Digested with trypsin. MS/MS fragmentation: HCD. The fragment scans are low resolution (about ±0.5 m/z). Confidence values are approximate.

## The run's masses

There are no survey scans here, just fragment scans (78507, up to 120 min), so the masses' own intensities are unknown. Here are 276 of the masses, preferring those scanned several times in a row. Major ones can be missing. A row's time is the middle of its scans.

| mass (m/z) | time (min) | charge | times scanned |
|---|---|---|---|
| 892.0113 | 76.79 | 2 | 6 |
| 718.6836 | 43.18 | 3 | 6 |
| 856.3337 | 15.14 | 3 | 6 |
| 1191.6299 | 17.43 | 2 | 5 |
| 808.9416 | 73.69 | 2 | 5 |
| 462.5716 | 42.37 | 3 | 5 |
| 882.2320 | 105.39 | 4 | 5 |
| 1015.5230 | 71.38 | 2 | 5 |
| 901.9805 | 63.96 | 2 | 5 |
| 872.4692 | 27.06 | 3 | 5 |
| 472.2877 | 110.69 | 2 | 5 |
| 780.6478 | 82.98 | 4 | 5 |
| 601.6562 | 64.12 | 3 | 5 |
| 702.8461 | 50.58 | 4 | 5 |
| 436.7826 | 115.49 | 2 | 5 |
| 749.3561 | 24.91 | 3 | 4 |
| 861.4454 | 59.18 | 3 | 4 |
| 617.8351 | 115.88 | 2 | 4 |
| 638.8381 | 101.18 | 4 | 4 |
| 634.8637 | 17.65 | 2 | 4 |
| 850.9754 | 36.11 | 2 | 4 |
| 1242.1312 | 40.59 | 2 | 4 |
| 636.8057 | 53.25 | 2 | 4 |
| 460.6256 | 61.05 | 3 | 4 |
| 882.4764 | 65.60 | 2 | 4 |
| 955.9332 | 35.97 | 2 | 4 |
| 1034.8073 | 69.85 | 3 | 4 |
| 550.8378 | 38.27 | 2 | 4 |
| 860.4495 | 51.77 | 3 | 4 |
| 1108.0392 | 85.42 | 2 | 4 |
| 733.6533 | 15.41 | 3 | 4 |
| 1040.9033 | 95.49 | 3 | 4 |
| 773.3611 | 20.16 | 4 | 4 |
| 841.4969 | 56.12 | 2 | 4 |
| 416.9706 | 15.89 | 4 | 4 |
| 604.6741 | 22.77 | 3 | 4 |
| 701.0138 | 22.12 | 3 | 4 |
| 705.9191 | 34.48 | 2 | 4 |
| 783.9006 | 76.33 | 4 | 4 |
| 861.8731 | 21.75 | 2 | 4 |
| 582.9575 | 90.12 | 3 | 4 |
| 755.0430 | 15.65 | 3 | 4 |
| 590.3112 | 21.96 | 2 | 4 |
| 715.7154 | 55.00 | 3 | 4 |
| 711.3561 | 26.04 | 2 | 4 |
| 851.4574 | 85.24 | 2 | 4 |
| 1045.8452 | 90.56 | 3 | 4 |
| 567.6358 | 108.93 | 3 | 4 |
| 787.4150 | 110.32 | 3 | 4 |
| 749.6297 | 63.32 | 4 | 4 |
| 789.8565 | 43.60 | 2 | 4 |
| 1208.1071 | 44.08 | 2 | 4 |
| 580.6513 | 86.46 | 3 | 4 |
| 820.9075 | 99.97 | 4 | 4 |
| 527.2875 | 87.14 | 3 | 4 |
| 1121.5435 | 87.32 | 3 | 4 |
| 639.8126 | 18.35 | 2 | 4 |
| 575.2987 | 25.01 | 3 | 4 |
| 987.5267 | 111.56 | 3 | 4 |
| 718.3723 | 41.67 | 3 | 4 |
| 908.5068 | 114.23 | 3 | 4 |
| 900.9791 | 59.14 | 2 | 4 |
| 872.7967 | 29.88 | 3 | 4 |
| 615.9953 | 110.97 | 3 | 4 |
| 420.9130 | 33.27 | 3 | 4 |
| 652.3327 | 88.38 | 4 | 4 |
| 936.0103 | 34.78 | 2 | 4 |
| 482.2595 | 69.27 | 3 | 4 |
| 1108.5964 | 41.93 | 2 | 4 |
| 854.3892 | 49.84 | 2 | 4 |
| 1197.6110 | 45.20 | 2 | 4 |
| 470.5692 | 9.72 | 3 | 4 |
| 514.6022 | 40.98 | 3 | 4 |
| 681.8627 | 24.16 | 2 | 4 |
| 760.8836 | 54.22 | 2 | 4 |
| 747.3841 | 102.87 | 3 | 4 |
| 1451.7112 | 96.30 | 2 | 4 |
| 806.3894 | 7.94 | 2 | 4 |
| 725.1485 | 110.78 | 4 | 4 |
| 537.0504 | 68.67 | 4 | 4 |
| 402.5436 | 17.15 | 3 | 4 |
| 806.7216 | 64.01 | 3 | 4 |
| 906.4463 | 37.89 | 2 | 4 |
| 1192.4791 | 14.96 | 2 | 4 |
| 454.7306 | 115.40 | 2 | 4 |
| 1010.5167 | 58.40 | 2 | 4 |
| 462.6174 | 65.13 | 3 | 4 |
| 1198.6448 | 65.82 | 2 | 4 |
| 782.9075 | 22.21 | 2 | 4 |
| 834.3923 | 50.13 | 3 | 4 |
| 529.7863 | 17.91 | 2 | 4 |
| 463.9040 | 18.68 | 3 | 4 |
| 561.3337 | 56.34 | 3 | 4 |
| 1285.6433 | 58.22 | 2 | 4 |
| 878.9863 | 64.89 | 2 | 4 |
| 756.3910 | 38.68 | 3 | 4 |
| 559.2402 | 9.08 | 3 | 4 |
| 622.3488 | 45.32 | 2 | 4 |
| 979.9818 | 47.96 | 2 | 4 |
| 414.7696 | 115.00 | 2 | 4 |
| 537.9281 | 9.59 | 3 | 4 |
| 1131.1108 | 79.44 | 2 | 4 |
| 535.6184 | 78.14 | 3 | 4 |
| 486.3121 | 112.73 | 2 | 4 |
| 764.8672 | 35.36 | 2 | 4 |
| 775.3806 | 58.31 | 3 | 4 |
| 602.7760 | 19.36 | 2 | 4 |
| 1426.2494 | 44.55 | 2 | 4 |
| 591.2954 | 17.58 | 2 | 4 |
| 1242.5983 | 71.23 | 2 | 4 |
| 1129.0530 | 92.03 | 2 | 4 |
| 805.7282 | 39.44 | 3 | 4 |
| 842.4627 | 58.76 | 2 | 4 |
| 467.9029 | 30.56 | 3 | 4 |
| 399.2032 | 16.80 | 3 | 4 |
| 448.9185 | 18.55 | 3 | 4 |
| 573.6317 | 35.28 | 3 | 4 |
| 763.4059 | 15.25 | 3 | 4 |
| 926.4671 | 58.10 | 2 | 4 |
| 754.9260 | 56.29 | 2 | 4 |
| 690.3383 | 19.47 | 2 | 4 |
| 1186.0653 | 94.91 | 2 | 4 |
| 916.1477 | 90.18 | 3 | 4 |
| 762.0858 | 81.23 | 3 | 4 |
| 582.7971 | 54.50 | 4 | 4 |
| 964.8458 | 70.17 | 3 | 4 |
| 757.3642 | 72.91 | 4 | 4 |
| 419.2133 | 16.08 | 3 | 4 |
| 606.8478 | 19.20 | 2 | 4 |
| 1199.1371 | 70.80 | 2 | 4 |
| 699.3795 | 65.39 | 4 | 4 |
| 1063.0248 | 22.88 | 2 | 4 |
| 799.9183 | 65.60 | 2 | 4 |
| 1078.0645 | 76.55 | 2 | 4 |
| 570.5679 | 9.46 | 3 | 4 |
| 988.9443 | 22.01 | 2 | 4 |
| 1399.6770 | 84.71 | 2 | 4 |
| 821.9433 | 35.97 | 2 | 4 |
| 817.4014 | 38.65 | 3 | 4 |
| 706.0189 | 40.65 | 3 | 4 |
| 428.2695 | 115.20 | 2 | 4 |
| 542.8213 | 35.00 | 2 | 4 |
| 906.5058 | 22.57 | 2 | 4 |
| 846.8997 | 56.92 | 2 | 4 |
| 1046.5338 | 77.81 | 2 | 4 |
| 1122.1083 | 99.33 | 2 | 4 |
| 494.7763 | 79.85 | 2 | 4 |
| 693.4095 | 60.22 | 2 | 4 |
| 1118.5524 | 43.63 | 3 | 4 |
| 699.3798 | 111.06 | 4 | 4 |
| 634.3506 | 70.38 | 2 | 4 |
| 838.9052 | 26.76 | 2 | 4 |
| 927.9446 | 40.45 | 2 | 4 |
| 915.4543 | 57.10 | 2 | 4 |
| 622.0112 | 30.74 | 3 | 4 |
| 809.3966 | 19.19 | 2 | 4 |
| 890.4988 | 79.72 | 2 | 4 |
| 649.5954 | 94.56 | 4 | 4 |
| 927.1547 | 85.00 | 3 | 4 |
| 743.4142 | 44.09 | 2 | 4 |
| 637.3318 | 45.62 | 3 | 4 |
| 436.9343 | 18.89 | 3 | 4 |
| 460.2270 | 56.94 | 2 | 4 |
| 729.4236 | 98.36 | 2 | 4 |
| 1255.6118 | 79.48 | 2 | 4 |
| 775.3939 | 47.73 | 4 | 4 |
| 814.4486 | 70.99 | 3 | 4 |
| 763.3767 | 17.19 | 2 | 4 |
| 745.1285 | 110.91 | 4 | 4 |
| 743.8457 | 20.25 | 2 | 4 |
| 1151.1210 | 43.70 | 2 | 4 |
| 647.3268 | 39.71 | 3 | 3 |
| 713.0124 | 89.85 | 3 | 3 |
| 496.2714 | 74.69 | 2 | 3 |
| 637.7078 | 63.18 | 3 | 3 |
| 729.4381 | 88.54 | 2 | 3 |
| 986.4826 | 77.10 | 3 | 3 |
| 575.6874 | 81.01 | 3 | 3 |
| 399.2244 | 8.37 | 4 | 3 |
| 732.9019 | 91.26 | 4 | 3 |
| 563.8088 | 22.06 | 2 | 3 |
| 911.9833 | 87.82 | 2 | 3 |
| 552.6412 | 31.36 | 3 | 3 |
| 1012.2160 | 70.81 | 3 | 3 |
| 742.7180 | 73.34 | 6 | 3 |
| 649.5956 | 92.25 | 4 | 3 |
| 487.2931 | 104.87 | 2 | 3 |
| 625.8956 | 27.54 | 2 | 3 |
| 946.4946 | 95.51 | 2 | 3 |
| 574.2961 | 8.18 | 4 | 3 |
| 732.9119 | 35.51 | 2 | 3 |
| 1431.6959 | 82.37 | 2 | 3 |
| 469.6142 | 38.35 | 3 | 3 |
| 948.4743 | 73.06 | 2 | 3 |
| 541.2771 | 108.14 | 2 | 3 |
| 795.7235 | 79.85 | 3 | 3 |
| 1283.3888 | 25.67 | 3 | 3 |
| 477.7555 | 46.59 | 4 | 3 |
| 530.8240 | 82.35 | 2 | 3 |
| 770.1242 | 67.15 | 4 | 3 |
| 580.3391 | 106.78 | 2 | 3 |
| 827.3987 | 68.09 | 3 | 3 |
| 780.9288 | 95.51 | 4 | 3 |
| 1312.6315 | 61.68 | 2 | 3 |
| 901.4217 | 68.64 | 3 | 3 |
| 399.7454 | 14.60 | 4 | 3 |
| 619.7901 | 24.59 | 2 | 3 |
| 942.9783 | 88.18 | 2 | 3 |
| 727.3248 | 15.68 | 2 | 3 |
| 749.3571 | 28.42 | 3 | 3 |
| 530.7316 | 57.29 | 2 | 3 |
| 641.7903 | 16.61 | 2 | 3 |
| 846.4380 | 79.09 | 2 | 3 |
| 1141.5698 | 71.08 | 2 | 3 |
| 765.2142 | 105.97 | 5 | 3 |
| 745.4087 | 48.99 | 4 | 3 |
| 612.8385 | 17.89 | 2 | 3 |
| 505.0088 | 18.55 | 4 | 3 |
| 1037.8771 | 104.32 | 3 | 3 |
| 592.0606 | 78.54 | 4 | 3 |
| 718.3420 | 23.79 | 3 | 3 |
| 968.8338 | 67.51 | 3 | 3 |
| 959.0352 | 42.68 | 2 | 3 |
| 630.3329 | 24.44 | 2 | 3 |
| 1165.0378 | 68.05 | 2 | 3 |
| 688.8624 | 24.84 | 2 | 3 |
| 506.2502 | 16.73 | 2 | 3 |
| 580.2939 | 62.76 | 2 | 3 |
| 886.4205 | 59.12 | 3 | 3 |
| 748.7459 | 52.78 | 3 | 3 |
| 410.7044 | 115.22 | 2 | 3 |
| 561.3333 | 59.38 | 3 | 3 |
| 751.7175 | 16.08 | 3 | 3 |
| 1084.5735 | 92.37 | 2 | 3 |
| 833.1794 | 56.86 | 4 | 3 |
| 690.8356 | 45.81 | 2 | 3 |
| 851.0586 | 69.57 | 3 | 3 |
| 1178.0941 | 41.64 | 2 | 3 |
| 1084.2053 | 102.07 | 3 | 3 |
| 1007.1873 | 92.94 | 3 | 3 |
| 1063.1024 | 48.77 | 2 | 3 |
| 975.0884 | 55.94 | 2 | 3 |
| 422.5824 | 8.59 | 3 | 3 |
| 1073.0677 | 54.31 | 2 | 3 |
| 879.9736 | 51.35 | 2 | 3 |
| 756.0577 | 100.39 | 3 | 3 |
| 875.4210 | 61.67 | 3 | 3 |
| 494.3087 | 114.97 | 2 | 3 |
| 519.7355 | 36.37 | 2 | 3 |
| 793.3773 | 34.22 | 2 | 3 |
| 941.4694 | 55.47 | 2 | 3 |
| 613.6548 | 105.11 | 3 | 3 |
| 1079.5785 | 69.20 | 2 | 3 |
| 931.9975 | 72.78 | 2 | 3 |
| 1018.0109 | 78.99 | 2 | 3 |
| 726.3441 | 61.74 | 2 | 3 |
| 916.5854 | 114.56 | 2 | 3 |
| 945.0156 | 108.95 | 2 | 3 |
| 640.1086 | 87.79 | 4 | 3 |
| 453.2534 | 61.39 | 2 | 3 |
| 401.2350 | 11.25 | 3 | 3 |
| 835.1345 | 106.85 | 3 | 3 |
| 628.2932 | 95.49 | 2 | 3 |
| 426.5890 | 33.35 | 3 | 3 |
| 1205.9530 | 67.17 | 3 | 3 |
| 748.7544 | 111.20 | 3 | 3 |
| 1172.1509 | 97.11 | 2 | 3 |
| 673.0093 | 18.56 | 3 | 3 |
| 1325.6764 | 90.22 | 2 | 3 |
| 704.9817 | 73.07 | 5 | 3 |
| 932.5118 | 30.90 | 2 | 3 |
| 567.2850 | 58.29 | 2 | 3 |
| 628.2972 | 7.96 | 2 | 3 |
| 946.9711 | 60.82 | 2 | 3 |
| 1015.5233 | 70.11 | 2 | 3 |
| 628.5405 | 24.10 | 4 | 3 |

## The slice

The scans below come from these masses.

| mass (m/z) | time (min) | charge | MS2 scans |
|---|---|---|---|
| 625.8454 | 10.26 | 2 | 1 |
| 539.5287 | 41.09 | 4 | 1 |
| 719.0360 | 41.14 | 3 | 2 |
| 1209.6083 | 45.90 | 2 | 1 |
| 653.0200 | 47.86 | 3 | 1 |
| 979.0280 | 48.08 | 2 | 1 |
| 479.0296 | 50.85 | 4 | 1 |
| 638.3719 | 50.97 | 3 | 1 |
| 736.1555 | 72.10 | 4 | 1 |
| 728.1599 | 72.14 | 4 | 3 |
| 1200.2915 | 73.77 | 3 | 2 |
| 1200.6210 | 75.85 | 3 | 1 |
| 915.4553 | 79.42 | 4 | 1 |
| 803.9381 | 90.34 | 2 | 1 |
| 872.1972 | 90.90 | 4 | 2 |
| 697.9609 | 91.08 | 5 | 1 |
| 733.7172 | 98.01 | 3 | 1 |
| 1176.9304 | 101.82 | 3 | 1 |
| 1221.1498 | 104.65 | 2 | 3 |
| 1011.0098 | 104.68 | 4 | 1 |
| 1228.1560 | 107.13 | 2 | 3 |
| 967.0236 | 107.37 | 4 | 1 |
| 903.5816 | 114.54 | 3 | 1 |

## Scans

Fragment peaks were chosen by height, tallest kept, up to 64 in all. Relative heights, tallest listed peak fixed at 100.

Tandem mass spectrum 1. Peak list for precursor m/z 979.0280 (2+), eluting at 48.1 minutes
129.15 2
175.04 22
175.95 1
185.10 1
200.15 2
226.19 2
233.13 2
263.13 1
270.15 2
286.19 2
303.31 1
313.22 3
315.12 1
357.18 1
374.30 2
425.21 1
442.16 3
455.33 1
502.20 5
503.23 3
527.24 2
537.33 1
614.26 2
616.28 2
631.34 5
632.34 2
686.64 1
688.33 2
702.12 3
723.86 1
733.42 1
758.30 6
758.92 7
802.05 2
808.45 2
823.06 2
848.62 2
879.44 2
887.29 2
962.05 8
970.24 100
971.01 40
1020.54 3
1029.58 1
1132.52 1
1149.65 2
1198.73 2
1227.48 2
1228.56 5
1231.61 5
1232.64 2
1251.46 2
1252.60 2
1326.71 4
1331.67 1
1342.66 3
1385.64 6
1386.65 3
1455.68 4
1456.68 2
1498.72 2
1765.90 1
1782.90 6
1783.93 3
Ion assignments:
y1+ +R 175.04
y3+ +AK 374.30
y4+ +Q 502.20
y5+ +E 631.34
y8+ +LFE 1020.54
y9+ +E 1149.65
y11++ +PR 702.12
y12++ +L 758.30
y13++ +E 823.06
b2+ +QA 200.15
b3+ +L 313.22
b4+ +E 442.16
b7+ +LPR 808.45
b11+ 1326.71
b12+ +E 1455.68
b15+ +QAK 1782.90
y5-NH3+ 614.26
y11-NH3+ 1385.64
b4-NH3+ 425.21
precursor-H2O++ 970.24
y5+ 13C 632.34
y11-NH3+ 13C 1386.65
b12+ 13C 1456.68
b15+ 13C 1783.93
Plausible peptides:
#1 QALELPRELFEEQAKR	99%

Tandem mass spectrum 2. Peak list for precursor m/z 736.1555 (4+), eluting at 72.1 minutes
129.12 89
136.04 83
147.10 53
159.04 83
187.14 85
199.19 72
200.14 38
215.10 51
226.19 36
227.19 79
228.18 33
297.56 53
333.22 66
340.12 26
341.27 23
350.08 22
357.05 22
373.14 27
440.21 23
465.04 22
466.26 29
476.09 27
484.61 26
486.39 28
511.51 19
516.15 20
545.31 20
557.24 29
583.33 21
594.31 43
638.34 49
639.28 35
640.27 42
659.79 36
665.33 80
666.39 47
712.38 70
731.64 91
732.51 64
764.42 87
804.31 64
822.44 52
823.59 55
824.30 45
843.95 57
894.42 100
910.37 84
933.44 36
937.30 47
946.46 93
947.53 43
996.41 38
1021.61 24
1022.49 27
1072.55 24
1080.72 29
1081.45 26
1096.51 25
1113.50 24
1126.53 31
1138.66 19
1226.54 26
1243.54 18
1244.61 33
Ion assignments:
y1+ +K 147.10
y3+ +LL 373.14
y4+ +L 486.39
y6+ +PE 712.38
y6++ 357.05
y13+++ 484.61
y15++ +GH 823.59
y18++ +AGW(diox) 996.41
b4+ 466.26
b5+ +Q 594.31
b5++ 297.56
b6+ +A 665.33
b6++ 333.22
b7+ +V 764.42
b8++ +W 476.09
b9+ +A 1021.61
b9++ 511.51
b17++ 946.46
y19-H2O++ 1080.72
b3-NH3+ 350.08
a1+ or y1-H2O+ 129.12
precursor-H2O++++ 731.64
imm. W 159.04
Plausible peptides:
#1 RIPVQAVWAGW(diox)GHASENPKLPELLLK	85%
#2 something else	15%

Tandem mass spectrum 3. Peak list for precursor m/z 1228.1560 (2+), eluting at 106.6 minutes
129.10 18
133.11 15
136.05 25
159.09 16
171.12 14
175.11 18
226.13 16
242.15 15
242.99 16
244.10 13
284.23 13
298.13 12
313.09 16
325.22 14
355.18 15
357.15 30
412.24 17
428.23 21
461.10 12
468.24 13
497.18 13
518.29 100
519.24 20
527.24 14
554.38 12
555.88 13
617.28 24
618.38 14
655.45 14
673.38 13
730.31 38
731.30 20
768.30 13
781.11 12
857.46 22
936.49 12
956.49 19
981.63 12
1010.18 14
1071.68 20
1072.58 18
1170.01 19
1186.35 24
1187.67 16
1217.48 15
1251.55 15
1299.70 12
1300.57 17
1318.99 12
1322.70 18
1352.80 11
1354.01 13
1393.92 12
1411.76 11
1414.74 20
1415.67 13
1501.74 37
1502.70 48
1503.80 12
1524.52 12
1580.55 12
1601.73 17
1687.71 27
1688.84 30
Ion assignments: no assignments
Plausible peptides: no peptide assigned

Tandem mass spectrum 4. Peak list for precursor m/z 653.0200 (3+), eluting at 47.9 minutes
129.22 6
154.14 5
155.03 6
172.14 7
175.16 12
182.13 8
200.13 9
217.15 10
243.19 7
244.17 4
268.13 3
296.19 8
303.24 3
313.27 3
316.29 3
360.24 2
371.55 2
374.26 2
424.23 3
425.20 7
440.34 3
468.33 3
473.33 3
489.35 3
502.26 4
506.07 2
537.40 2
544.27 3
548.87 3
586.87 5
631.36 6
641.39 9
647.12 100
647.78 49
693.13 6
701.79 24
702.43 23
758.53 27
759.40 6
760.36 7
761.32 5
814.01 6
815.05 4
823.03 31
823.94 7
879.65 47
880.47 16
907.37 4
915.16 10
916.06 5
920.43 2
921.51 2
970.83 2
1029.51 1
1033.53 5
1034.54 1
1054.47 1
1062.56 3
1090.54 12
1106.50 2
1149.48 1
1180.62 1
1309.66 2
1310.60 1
The same neutral mass as scan 1, at another charge and at about the same time. Shared peaks include scan 1's b2+, b3+, y1+, y3+, y5+, y11++, y12++ and y13++.
Ion assignments:
y1+ +R 175.16
y2+ +K 303.24
y3+ +A 374.26
y5+ +EQ 631.36
y5++ 316.29
y6+ +E 760.36
y7+ +F 907.37
y11++ 701.79
y12++ +L 758.53
y13++ +E 823.03
y14++ +L 879.65
y15++ +A 915.16
b2+ +QA 200.13
b3+ +L 313.27
b2-H2O+ 182.13
b3-NH3+ 296.19
b4-H2O+ 424.23
b4-NH3+ 425.20
b5-H2O+ 537.40
b9-NH3+ 1033.53
a2+ 172.14
precursor-H2O+++ 647.12
b9-NH3+ 13C 1034.54
Plausible peptides:
#1 QALELPRELFEEQAKR	99%

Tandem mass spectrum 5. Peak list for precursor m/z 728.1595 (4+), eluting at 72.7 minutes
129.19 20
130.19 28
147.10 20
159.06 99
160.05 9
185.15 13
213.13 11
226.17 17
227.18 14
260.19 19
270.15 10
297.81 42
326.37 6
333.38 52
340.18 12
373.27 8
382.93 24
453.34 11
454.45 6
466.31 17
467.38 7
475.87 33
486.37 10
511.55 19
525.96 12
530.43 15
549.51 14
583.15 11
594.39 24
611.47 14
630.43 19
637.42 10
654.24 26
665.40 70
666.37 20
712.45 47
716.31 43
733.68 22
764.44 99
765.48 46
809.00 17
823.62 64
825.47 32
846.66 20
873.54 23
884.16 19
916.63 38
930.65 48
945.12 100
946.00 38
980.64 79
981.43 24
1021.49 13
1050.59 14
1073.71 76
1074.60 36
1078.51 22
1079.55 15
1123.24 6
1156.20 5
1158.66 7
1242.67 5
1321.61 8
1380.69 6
Compared with scan 2, this peptide measures about 31.98 Da lighter. The peaks in common include scan 2's b8++, b9+, b9++, y1+, y3+, y4+, y6+ and y15++. Shifted by that mass, divided by the ion's charge: scan 2's b17++ to 930.65, y18++ to 980.64.
Ion assignments:
y1+ +K 147.10
y2+ +L 260.19
y3+ +L 373.27
y4+ +L 486.37
y6+ +PE 712.45
y7+ +L 825.47
y9++ +PK 525.96
y12+ +SEN 1380.69
y14+++ +HA 530.43
y15++ +G 823.62
y15+++ 549.51
y16++ +W 916.63
y16+++ 611.47
y17++ +G 945.12
y17+++ 630.43
y18++ +A 980.64
y18+++ 654.24
y19++ +W 1073.71
y19+++ 716.31
y20++ +V 1123.24
y21++ +A 1158.66
b2+ +RI 270.15
b4+ +PV 466.31
b5+ +Q 594.39
b5++ 297.81
b6+ +A 665.40
b6++ 333.38
b7+ +V 764.44
b7++ 382.93
b8++ +W 475.87
b9+ +A 1021.49
b9++ 511.55
b10+ +G 1078.51
b12+ +WG 1321.61
b16++ 873.54
b17++ +N 930.65
b20+++ +PKL 733.68
b23+++ +PEL 846.66
b24+++ +L 884.16
a6+ 637.42
b15++ or b22+++ 809.00
y9+ or a10+ 1050.59
imm. W 159.06
b4+ 13C 467.38
b6+ 13C 666.37
b10+ 13C 1079.55
Plausible peptides:
#1 RIPVQAVWAGWGHASENPKLPELLLK	99%

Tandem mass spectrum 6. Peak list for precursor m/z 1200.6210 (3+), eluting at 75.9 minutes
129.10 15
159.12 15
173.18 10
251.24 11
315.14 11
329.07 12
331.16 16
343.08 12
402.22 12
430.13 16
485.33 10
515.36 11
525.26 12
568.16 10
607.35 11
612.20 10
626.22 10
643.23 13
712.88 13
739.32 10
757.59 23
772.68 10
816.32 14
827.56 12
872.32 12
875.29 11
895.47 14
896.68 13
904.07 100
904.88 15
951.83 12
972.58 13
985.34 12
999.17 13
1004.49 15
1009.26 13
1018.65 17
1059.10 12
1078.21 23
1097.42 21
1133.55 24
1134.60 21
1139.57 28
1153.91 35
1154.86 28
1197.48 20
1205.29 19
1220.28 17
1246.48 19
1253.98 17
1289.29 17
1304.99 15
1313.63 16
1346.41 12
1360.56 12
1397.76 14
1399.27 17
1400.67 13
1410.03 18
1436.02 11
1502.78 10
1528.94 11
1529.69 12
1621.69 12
Ion assignments:
y5++ 251.24
y8+ +TSW 875.29
y9+ +P 972.58
y11+ +PK 1197.48
y15++ 757.59
y18++ +PPV 904.07
y23++ 1153.91
y25++ +SI 1253.98
y31++ 1528.94
b6-H2O+ 525.26
b7-H2O+ 612.20
b23-H2O++ 1078.21
y4+ or b5+ 430.13
imm. W 159.12
Plausible peptides:
#1 TVGTALSSSGMTSIATNNVPPVSSAAPKPTSWAAIAR selected as M+1	40%
#2 TVGTALSSSGMTSIATNN(deam)VPPVSSAAPKPTSWAAIAR	20%
#3 TVGTALSSSGMTSIATN(deam)NVPPVSSAAPKPTSWAAIAR	20%
#4 something else	20%

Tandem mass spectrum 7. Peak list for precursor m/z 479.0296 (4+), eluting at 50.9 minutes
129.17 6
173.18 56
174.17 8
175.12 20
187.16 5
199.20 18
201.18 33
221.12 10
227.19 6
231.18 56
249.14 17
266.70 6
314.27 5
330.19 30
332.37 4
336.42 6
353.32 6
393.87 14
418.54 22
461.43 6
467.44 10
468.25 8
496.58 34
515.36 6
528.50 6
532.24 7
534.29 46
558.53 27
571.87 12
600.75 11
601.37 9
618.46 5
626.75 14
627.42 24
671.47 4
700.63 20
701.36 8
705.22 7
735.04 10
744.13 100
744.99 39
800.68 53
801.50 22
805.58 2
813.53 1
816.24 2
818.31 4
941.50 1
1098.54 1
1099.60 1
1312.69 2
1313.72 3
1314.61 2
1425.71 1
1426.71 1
Ion assignments:
y1+ +R 175.12
y4+ +IVK 515.36
y5+ +R 671.47
y5++ 336.42
y6++ +D 393.87
y9++ +SLE 558.53
y10++ +H 626.75
y10+++ 418.54
y11++ +F 700.63
y11+++ 467.44
y12++ +S 744.13
y12+++ 496.58
y13++ +I 800.68
y13+++ 534.29
y14+++ +I 571.87
y15+++ +S 600.75
b2+ +LS 201.18
b3+ +I 314.27
y12-H2O++ 735.04
a2+ 173.18
Plausible peptides:
#1 LSIISFHSLEDRIVKR	99%

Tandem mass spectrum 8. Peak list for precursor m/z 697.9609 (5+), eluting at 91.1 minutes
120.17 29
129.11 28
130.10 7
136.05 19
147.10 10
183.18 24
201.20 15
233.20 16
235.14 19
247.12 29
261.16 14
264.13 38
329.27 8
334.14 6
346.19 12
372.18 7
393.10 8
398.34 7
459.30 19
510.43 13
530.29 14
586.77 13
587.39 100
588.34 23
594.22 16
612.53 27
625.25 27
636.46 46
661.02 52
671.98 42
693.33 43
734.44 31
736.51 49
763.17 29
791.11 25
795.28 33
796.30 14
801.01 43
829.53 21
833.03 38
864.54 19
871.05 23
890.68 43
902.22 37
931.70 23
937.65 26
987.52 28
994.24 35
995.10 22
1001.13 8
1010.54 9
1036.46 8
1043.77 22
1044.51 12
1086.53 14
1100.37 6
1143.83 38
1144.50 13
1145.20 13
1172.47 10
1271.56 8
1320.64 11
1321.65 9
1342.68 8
Ion assignments:
y1+ +K 147.10
y3+ +QA 346.19
y4+ +L 459.30
y5+ +A 530.29
y6+ +G 587.39
y10+ 987.52
y11+ +V 1086.53
y12++ +H 612.53
y13+ +P 1320.64
y13++ 661.02
y14++ +F 734.44
y15++ +L 791.11
y16++ +F 864.54
b9+ 1172.47
b9++ 586.77
b10+ +V 1271.56
b10++ 636.46
b11+ +A 1342.68
b11++ 671.98
b12++ +E 736.51
b14++ +EG 829.53
y1-H2O+ 129.11
y2-NH3+ 201.20
y3-NH3+ 329.27
b3-NH3+ 372.18
b15-H2O++ 871.05
b17-H2O++ 1001.13
a9+ 1144.50
b13++ or b20+++ 801.01
imm. F 120.17
imm. Y 136.05
y6+ 13C 588.34
y13+ 13C 1321.65
Plausible peptides:
#1 KLFDRYYGEVAEEGTFLFPHVADTLGALQAK	99%

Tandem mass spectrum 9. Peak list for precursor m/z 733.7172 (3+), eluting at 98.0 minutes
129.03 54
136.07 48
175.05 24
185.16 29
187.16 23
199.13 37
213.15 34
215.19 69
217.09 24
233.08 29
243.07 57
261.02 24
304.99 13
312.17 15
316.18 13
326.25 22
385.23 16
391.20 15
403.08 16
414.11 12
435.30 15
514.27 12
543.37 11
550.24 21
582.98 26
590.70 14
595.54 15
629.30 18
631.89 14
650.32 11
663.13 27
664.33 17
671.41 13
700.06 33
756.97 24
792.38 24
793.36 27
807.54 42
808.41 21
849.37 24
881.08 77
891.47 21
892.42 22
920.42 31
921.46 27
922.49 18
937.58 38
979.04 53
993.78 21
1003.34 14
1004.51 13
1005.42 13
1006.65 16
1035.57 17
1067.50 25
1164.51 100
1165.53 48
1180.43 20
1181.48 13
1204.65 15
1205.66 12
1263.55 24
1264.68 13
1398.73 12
Ion assignments:
y1+ +R 175.05
y3+ +LF 435.30
y4+ +D 550.24
y7+ +DAL 849.37
y8+ +A 920.42
y9+ +F 1067.50
y10+ +P 1164.51
y10++ 582.98
y11+ +V 1263.55
y17++ 979.04
b2+ +LE 243.07
b9+ 1035.57
b3-H2O+ 312.17
a2+ 215.19
imm. Y 136.07
y10+ 13C 1165.53
y11+ 13C 1264.68
Plausible peptides:
#1 LESESVYKVPFADALDLFR	99%

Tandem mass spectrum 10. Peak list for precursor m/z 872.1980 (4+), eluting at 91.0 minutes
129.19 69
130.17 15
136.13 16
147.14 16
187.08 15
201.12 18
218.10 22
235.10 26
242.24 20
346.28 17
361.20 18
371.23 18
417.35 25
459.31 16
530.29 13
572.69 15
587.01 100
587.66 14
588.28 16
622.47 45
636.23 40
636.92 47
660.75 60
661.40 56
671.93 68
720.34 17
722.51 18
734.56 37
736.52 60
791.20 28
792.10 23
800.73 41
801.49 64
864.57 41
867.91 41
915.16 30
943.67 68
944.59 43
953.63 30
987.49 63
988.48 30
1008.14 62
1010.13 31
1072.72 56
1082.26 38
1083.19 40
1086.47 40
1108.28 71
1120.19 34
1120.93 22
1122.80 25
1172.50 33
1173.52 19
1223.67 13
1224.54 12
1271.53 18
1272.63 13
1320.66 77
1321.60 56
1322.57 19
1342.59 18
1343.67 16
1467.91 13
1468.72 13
The same neutral mass as scan 8, in a different charge state and at about the same time. Shared peaks include scan 8's y4+, y5+, y10+, y11+, y13+, y14++, y15++ and y16++.
Ion assignments:
y1+ +K 147.14
y2+ +A 218.10
y3+ +Q 346.28
y4+ +L 459.31
y5+ +A 530.29
y8+ +TLG 801.49
y10+ +AD 987.49
y11+ +V 1086.47
y12+ +H 1223.67
y13+ +P 1320.66
y14+ +F 1467.91
y14++ 734.56
y15++ +L 791.20
y16++ +F 864.57
y17++ +T 915.16
y18++ +G 943.67
y19++ +E 1008.14
y20++ +E 1072.72
y21++ +A 1108.28
y29+++ 1082.26
y30+++ +L 1120.19
b2+ +KL 242.24
b9+ 1172.50
b10+ +V 1271.53
b11+ +A 1342.59
b11++ 671.93
b12++ +E 736.52
b16++ 953.63
b17++ +L 1010.13
y1-H2O+ 129.19
y2-NH3+ 201.12
b3-H2O+ 371.23
a3+ 361.20
b10++ or b16+++ 636.23
b13++ or b20+++ 800.73
precursor-H2O++++ 867.91
imm. Y 136.13
y10+ 13C 988.48
b9+ 13C 1173.52
y12+ 13C 1224.54
b10+ 13C 1272.63
y13+ 13C 1321.60
b11+ 13C 1343.67
y14+ 13C 1468.72
Plausible peptides:
#1 KLFDRYYGEVAEEGTFLFPHVADTLGALQAK	99%

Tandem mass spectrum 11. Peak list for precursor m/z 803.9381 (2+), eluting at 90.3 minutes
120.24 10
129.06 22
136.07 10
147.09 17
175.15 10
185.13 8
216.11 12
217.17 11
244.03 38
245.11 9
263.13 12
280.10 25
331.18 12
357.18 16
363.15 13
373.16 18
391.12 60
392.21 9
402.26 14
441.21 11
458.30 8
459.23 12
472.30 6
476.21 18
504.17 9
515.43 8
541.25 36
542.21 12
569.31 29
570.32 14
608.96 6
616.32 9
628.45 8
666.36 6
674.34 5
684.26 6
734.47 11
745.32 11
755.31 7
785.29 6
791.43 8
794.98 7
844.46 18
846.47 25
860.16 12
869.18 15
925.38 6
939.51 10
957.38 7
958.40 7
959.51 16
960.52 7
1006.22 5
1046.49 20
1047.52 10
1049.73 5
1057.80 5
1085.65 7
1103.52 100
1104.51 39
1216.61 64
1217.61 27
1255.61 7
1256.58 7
Ion assignments:
y1+ +K 147.09
y3+ +AI 331.18
y4+ +A 402.26
y5+ +L 515.43
y6+ +T 616.32
y7+ +E 745.32
y8+ +T 846.47
y9+ +L 959.51
y10+ +S 1046.49
y11+ +G 1103.52
y12+ +I 1216.61
y12++ 608.96
b2+ +FN(deam) 263.13
b3+ +Q 391.12
b4+ +I 504.17
y1-H2O+ 129.06
y11-H2O+ 1085.65
b3-H2O+ 373.16
b8-H2O+ 844.46
a3+ 363.15
a4+ 476.21
precursor-H2O++ 794.98
b3+ 13C 392.21
y9+ 13C 960.52
y10+ 13C 1047.52
y11+ 13C 1104.51
y12+ 13C 1217.61
Plausible peptides:
#1 FN(deam)QIGSLTETLAAIK	98%

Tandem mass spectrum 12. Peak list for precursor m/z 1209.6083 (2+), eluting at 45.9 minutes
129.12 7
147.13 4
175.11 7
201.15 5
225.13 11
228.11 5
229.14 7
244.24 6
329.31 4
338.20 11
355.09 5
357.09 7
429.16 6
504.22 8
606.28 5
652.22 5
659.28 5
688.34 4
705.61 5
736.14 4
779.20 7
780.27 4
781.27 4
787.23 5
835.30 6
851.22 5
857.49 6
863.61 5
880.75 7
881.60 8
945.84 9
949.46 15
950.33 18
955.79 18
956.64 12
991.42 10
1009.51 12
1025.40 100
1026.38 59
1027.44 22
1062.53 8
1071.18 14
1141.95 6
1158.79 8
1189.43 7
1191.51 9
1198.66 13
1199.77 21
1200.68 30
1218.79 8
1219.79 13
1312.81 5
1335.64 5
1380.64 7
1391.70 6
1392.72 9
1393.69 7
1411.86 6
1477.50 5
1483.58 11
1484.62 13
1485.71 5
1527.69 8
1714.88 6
Ion assignments: no assignments
Plausible peptides: unknown

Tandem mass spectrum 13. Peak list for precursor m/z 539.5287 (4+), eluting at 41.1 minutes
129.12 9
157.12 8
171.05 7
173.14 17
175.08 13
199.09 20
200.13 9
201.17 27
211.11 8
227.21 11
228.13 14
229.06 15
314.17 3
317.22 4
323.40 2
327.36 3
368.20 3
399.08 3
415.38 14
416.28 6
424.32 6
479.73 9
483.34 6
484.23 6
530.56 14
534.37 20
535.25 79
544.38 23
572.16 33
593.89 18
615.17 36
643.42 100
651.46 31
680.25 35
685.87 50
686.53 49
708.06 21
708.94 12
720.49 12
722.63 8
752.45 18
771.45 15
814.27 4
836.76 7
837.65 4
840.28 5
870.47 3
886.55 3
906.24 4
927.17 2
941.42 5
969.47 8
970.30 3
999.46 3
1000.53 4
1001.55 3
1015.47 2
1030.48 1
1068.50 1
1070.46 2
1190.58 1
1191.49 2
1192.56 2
Ion assignments:
y1+ +R 175.08
y6++ 415.38
y7++ +E 479.73
y8++ +E 544.38
y9++ +V 593.89
y11++ +EE 722.63
y12++ +P 771.45
y13++ +M 836.76
y15+++ +VR 643.42
b2+ +VQ 228.13
b3+ +V 327.36
b4+ +R 483.34
b8+ 969.47
b9+ +V 1068.50
b12++ +EEL 720.49
y1-H2O+ 157.12
y2-NH3+ 314.17
b2-NH3+ 211.11
b8+ 13C 970.30
Plausible peptides:
#1 VQVRMPEEVEELEQQRR	99%

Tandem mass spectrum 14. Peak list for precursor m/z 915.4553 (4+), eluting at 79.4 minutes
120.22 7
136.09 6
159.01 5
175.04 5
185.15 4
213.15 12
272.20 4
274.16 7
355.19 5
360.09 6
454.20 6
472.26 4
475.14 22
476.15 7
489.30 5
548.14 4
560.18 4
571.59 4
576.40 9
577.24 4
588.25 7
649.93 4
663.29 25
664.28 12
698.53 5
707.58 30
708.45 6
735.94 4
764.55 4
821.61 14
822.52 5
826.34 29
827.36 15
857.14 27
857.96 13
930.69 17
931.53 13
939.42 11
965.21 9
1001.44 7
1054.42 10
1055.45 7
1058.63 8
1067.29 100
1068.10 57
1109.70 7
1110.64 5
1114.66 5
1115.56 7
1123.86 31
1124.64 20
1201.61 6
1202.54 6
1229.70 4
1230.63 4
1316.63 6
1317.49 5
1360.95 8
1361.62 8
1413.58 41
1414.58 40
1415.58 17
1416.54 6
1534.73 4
Ion assignments:
y1+ +R 175.04
y2+ +V 274.16
y4+ +NT 489.30
y5+ +S 576.40
y6+ +S 663.29
y7+ +Y 826.34
y8+ +L 939.42
y9+ +D 1054.42
y10+ +F 1201.61
y11+ +D 1316.63
y12+ +P 1413.58
y12++ 707.58
b2+ +TG 159.01
b3+ +I 272.20
b5+ +TV 472.26
b10+ 1001.44
b14++ 735.94
b15++ +G 764.55
b18++ +NAF 930.69
b21++ +SAD 1067.29
b22++ +I 1123.86
b24++ +PD 1229.70
b4-H2O+ 355.19
b5-H2O+ 454.20
b22-H2O++ 1114.66
b16++ or y14++ 821.61
b17++ or y15++ 857.14
imm. Y 136.09
y5+ 13C 577.24
y6+ 13C 664.28
y7+ 13C 827.36
y10+ 13C 1202.54
y11+ 13C 1317.49
y12+ 13C 1414.58
Plausible peptides:
#1 TGITVKGTQDARELGNAFSADIPDFDLYSSNTVR	99%

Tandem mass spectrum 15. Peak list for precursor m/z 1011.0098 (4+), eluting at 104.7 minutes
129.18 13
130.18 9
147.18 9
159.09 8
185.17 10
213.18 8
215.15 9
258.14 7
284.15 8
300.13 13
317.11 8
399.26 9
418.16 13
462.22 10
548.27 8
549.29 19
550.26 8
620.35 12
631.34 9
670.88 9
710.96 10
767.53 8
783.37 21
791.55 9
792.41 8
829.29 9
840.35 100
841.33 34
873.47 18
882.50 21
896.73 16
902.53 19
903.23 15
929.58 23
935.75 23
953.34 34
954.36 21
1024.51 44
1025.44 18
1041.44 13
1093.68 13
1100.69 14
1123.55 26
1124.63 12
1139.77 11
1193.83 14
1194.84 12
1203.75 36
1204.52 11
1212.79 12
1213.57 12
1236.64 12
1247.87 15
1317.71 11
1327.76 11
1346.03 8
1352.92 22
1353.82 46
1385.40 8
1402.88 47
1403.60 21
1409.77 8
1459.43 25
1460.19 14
Ion assignments:
y1+ +K 147.18
y3+ +WE 462.22
y4+ +S 549.29
y5+ +A 620.35
y6+ +Y 783.37
y7+ +G 840.35
y8+ +L 953.34
y9+ +A 1024.51
y10+ +V 1123.55
y11+ +L 1236.64
b13++ 710.96
b14++ +L 767.53
b21++ 1139.77
b22++ +Q 1203.75
b25+++ +PSD 902.53
b26++ +V 1402.88
b26+++ 935.75
b27++ +L 1459.43
y1-H2O+ 129.18
y2-H2O+ 258.14
y12-H2O+ 1317.71
b13-NH3+ 1403.60
imm. W 159.09
y4+ 13C 550.26
y7+ 13C 841.33
y8+ 13C 954.36
y9+ 13C 1025.44
y10+ 13C 1124.63
Plausible peptides:
#1 ISDNTVMTTSRDVLETLGTDKQPSDVLVALGYASWEK selected as M+1	85%
#2 something else	15%

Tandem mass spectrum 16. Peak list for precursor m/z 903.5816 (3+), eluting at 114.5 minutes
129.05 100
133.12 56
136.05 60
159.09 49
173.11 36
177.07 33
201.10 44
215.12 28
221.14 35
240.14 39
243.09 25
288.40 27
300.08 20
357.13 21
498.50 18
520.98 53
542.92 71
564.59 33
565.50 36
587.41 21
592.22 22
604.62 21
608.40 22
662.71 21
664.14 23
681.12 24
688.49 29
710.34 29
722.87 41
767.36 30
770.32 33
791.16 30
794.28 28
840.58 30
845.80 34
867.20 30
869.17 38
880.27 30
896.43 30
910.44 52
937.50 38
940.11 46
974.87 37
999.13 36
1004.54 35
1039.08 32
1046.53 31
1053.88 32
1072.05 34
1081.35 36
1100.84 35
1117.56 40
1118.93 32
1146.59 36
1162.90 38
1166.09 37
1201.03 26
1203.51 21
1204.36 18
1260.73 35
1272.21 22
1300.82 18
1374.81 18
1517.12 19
Ion assignments: no assignments
Plausible peptides: unidentified

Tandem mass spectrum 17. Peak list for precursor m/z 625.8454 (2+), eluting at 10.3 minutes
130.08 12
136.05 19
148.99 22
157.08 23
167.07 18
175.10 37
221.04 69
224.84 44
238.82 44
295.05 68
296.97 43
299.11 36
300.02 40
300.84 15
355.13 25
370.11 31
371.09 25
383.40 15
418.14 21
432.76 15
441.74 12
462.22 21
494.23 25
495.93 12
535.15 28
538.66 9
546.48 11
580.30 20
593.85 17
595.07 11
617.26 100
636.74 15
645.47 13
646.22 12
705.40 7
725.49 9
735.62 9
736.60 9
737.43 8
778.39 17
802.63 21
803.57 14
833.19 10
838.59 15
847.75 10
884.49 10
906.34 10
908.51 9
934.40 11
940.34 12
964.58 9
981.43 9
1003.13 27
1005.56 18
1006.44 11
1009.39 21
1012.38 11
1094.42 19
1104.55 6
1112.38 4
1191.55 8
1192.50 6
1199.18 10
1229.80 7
Ion assignments:
y1+ +R 175.10
y4+ +TAA 418.14
y7+ +ASE 705.40
y9+ +LY 981.43
y10+ +I 1094.42
b3+ +RIL 383.40
b4+ +Y 546.48
b7+ +ASE 833.19
b8+ +T 934.40
b9+ +A 1005.56
y1-H2O+ 157.08
y3-H2O+ 299.11
a3+ 355.13
imm. Y 136.05
b9+ 13C 1006.44
Plausible peptides:
#1 RILYASETAAR	99%

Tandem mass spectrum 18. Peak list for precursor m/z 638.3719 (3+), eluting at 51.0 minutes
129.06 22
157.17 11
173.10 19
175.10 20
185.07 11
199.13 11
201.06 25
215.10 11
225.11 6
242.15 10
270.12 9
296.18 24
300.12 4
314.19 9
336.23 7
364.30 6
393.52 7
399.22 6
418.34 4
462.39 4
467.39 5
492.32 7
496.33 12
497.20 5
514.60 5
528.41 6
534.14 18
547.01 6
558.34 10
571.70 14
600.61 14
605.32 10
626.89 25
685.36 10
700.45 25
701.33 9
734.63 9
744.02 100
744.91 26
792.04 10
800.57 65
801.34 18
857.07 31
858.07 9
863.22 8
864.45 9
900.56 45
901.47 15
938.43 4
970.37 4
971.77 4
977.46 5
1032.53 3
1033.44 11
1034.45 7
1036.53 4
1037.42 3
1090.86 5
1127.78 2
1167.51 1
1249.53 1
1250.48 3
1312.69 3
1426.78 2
Same neutral mass as scan 7, in a different charge state and at about the same time. The peaks in common include scan 7's y5++, y9++, y10++, y10+++, y12++, y13++, y13+++ and y14+++.
Ion assignments:
y1+ +R 175.10
y5++ 336.23
y9++ 558.34
y10++ +H 626.89
y10+++ 418.34
y12++ +SF 744.02
y13++ +I 800.57
y13+++ 534.14
y14++ +I 857.07
y14+++ 571.70
y15++ +S 900.56
b2+ +LS 201.06
b3+ +I 314.19
b10+ 1127.78
y1-H2O+ 157.17
b3-H2O+ 296.18
a2+ 173.10
b5-H2O+ or y12+++ 496.33
Plausible peptides:
#1 LSIISFHSLEDRIVKR	99%

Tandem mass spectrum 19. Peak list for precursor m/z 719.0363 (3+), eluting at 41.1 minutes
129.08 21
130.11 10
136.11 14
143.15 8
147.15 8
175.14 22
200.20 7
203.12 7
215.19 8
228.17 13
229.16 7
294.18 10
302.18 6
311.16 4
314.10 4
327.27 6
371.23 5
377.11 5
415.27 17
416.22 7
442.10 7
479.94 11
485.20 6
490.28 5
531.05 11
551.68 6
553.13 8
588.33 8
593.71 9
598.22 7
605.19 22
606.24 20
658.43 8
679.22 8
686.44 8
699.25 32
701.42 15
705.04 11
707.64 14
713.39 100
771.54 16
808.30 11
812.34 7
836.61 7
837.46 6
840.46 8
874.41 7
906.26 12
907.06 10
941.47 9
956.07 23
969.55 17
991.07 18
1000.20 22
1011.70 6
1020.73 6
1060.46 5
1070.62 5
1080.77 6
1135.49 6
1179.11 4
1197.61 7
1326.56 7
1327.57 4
Same neutral mass as scan 13, in a different charge state and at about the same time. Recurring here: scan 13's b2+, b3+, b8+, y1+, y6++, y7++, y9++ and y12++.
Ion assignments:
y1+ +R 175.14
y4++ +QQR 294.18
y6++ +LE 415.27
y7++ +E 479.94
y9++ +VE 593.71
y10++ +E 658.43
y12++ +PE 771.54
y16+++ 686.44
b2+ +VQ 228.17
b3+ +V 327.27
b7+ 840.46
b8+ +E 969.55
b8++ 485.20
b10+ +VE 1197.61
b11+ +E 1326.56
b16++ 991.07
y5-NH3+ 699.25
y7-NH3+ 941.47
y8-NH3+ 1070.62
a2+ 200.20
precursor-H2O+++ 713.39
b11+ 13C 1327.57
Plausible peptides:
#1 VQVRMPEEVEELEQQRR	99%

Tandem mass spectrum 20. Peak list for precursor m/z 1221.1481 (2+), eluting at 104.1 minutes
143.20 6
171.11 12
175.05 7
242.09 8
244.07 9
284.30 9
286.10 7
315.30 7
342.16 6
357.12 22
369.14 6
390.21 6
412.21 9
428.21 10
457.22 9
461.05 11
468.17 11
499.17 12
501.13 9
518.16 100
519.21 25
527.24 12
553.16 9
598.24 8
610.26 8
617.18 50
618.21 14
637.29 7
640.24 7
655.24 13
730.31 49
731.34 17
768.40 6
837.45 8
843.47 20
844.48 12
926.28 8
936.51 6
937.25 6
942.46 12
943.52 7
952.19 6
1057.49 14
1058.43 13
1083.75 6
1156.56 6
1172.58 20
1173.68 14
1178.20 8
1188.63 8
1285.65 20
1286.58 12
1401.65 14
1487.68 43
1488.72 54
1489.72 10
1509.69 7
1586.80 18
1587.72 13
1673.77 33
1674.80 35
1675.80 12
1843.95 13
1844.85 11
Ion assignments:
y1+ +R 175.05
y4+ +GQT 461.05
y5+ +G 518.16
y6+ +V 617.18
y7+ +L 730.31
y8+ +I 843.47
y9+ +V 942.46
y10+ +D 1057.49
y11+ +D 1172.58
y12+ +I 1285.65
y14+ +SD 1487.68
y15+ +V 1586.80
y16+ +S 1673.77
y18+ +GL 1843.95
b2+ +VA 171.11
b3+ +L 284.30
b4+ +Q 412.21
b5+ +D 527.24
b6+ +A 598.24
b7+ +G 655.24
b8+ +L 768.40
b12+ 1156.56
y5-NH3+ 501.13
b7-H2O+ 637.29
b10-H2O+ 936.51
a2+ 143.20
a5+ 499.17
y5+ 13C 519.21
y6+ 13C 618.21
y7+ 13C 731.34
y8+ 13C 844.48
y9+ 13C 943.52
y11+ 13C 1173.68
y12+ 13C 1286.58
y15+ 13C 1587.72
y16+ 13C 1674.80
y18+ 13C 1844.85
Plausible peptides:
#1 VALQDAGLSVSDIDDVILVGGQTR	99%

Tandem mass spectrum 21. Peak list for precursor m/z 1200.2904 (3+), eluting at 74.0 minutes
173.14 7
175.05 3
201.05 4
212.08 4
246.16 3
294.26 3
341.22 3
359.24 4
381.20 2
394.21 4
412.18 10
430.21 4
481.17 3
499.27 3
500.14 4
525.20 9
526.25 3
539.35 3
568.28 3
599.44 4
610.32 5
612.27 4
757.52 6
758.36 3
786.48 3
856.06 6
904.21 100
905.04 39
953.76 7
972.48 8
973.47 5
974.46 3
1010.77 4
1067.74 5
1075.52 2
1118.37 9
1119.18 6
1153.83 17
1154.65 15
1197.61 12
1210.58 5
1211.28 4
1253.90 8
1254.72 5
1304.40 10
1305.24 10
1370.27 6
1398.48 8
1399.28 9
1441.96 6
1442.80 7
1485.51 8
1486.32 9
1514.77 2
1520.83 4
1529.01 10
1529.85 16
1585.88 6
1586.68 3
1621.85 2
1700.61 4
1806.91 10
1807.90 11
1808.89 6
Ion assignments:
y1+ +R 175.05
y2+ +A 246.16
y9+ 972.48
y11+ +PK 1197.61
y11++ 599.44
y18+ 1806.91
y18++ 904.21
y19++ +V 953.76
y20++ +N 1010.77
y21++ +N 1067.74
y22++ +T 1118.37
y23++ +A 1153.83
y25++ +SI 1253.90
y26++ +T 1304.40
y28++ +GM 1398.48
y29++ +S 1441.96
y30++ +S 1485.51
y31++ +S 1529.01
b2+ +TV 201.05
b6-H2O+ 525.20
b7-H2O+ 612.27
b9-H2O+ 786.48
b12-H2O+ 1075.52
b28-H2O++ 1305.24
a2+ 173.14
b5-H2O+ or y4-H2O+ 412.18
b6-H2O+ 13C 526.25
y9+ 13C 973.47
y18+ 13C 1807.90
Plausible peptides:
#1 TVGTALSSSGMTSIATNNVPPVSSAAPKPTSWAAIAR	99%

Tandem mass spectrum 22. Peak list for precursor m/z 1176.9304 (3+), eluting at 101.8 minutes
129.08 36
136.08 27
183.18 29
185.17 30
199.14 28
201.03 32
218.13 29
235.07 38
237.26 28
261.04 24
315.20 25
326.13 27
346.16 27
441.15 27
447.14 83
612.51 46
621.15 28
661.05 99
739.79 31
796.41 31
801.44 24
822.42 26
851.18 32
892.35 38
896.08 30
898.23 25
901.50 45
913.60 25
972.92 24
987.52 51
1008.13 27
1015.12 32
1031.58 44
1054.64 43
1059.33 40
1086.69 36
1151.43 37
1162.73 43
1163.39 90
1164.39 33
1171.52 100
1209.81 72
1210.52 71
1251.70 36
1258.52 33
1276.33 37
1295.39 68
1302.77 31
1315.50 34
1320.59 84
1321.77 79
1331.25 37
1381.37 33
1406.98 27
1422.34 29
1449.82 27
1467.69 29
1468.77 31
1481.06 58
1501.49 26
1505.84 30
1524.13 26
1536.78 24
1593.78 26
Ion assignments: no assignments
Plausible peptides: unidentified

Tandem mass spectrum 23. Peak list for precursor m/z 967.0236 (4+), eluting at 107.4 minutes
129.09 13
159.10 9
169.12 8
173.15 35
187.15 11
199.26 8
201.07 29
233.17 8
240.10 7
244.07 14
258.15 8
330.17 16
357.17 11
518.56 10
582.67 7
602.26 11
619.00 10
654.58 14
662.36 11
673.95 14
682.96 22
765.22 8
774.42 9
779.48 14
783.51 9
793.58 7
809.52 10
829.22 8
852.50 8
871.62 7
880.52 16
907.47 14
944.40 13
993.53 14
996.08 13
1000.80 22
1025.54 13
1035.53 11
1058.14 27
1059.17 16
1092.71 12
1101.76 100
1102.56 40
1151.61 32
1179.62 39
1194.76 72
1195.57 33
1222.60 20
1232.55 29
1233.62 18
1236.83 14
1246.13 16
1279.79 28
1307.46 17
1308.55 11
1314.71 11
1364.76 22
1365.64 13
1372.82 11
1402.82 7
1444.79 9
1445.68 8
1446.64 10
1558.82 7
Ion assignments:
y5+ 602.26
y11+ 1232.55
y13+ +LV 1444.79
y14++ +I 779.48
y15++ +V 829.22
y18++ +IDD 1000.80
y19++ +D 1058.14
y20++ +S 1101.76
y22++ +SV 1194.76
y24++ +GL 1279.79
y26++ +DA 1372.82
y28+++ +LQ 996.08
y33+++ 1179.62
y34+++ +E 1222.60
b2+ +SI 201.07
b3+ +E 330.17
b7+ 809.52
b8+ +A 880.52
b9+ +L 993.53
b11+ +QD 1236.83
b11++ 619.00
b12++ +A 654.58
b13+ +G 1364.76
b13++ 682.96
y1-H2O+ 129.09
y2-NH3+ 258.15
y3-NH3+ 357.17
y20-H2O++ 1092.71
a2+ 173.15
a8+ 852.50
y11+ 13C 1233.62
b13+ 13C 1365.64
y13+ 13C 1445.68
Plausible peptides:
#1 SIEPLK(me3)VALQDAGLSVSDIDDVILVGGQTRMPMVQK	80%
#2 something else	20%

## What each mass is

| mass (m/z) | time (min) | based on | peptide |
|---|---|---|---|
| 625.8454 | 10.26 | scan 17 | RILYASETAAR |
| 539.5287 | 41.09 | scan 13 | VQVRMPEEVEELEQQRR |
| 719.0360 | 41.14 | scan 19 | VQVRMPEEVEELEQQRR |
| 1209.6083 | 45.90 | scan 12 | unassigned |
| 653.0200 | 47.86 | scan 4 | QALELPRELFEEQAKR |
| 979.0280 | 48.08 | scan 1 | QALELPRELFEEQAKR |
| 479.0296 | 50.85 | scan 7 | LSIISFHSLEDRIVKR |
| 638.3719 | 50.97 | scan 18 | LSIISFHSLEDRIVKR |
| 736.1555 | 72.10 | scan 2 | RIPVQAVWAGW(diox)GHASENPKLPELLLK |
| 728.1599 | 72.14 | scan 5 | RIPVQAVWAGWGHASENPKLPELLLK |
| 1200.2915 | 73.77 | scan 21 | TVGTALSSSGMTSIATNNVPPVSSAAPKPTSWAAIAR |
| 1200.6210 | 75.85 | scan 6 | TVGTALSSSGMTSIATNNVPPVSSAAPKPTSWAAIAR selected as M+1 (modification uncertain) |
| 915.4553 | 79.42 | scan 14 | TGITVKGTQDARELGNAFSADIPDFDLYSSNTVR |
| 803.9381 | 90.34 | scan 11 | FN(deam)QIGSLTETLAAIK |
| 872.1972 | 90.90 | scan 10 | KLFDRYYGEVAEEGTFLFPHVADTLGALQAK |
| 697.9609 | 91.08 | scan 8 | KLFDRYYGEVAEEGTFLFPHVADTLGALQAK |
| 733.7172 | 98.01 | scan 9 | LESESVYKVPFADALDLFR |
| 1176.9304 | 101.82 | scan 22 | unassigned |
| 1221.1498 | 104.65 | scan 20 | VALQDAGLSVSDIDDVILVGGQTR |
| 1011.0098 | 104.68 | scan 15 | ISDNTVMTTSRDVLETLGTDKQPSDVLVALGYASWEK selected as M+1 |
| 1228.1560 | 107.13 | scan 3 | unassigned |
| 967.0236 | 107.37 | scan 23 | SIEPLK(me3)VALQDAGLSVSDIDDVILVGGQTRMPMVQK (uncertain) |
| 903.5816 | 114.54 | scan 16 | unassigned |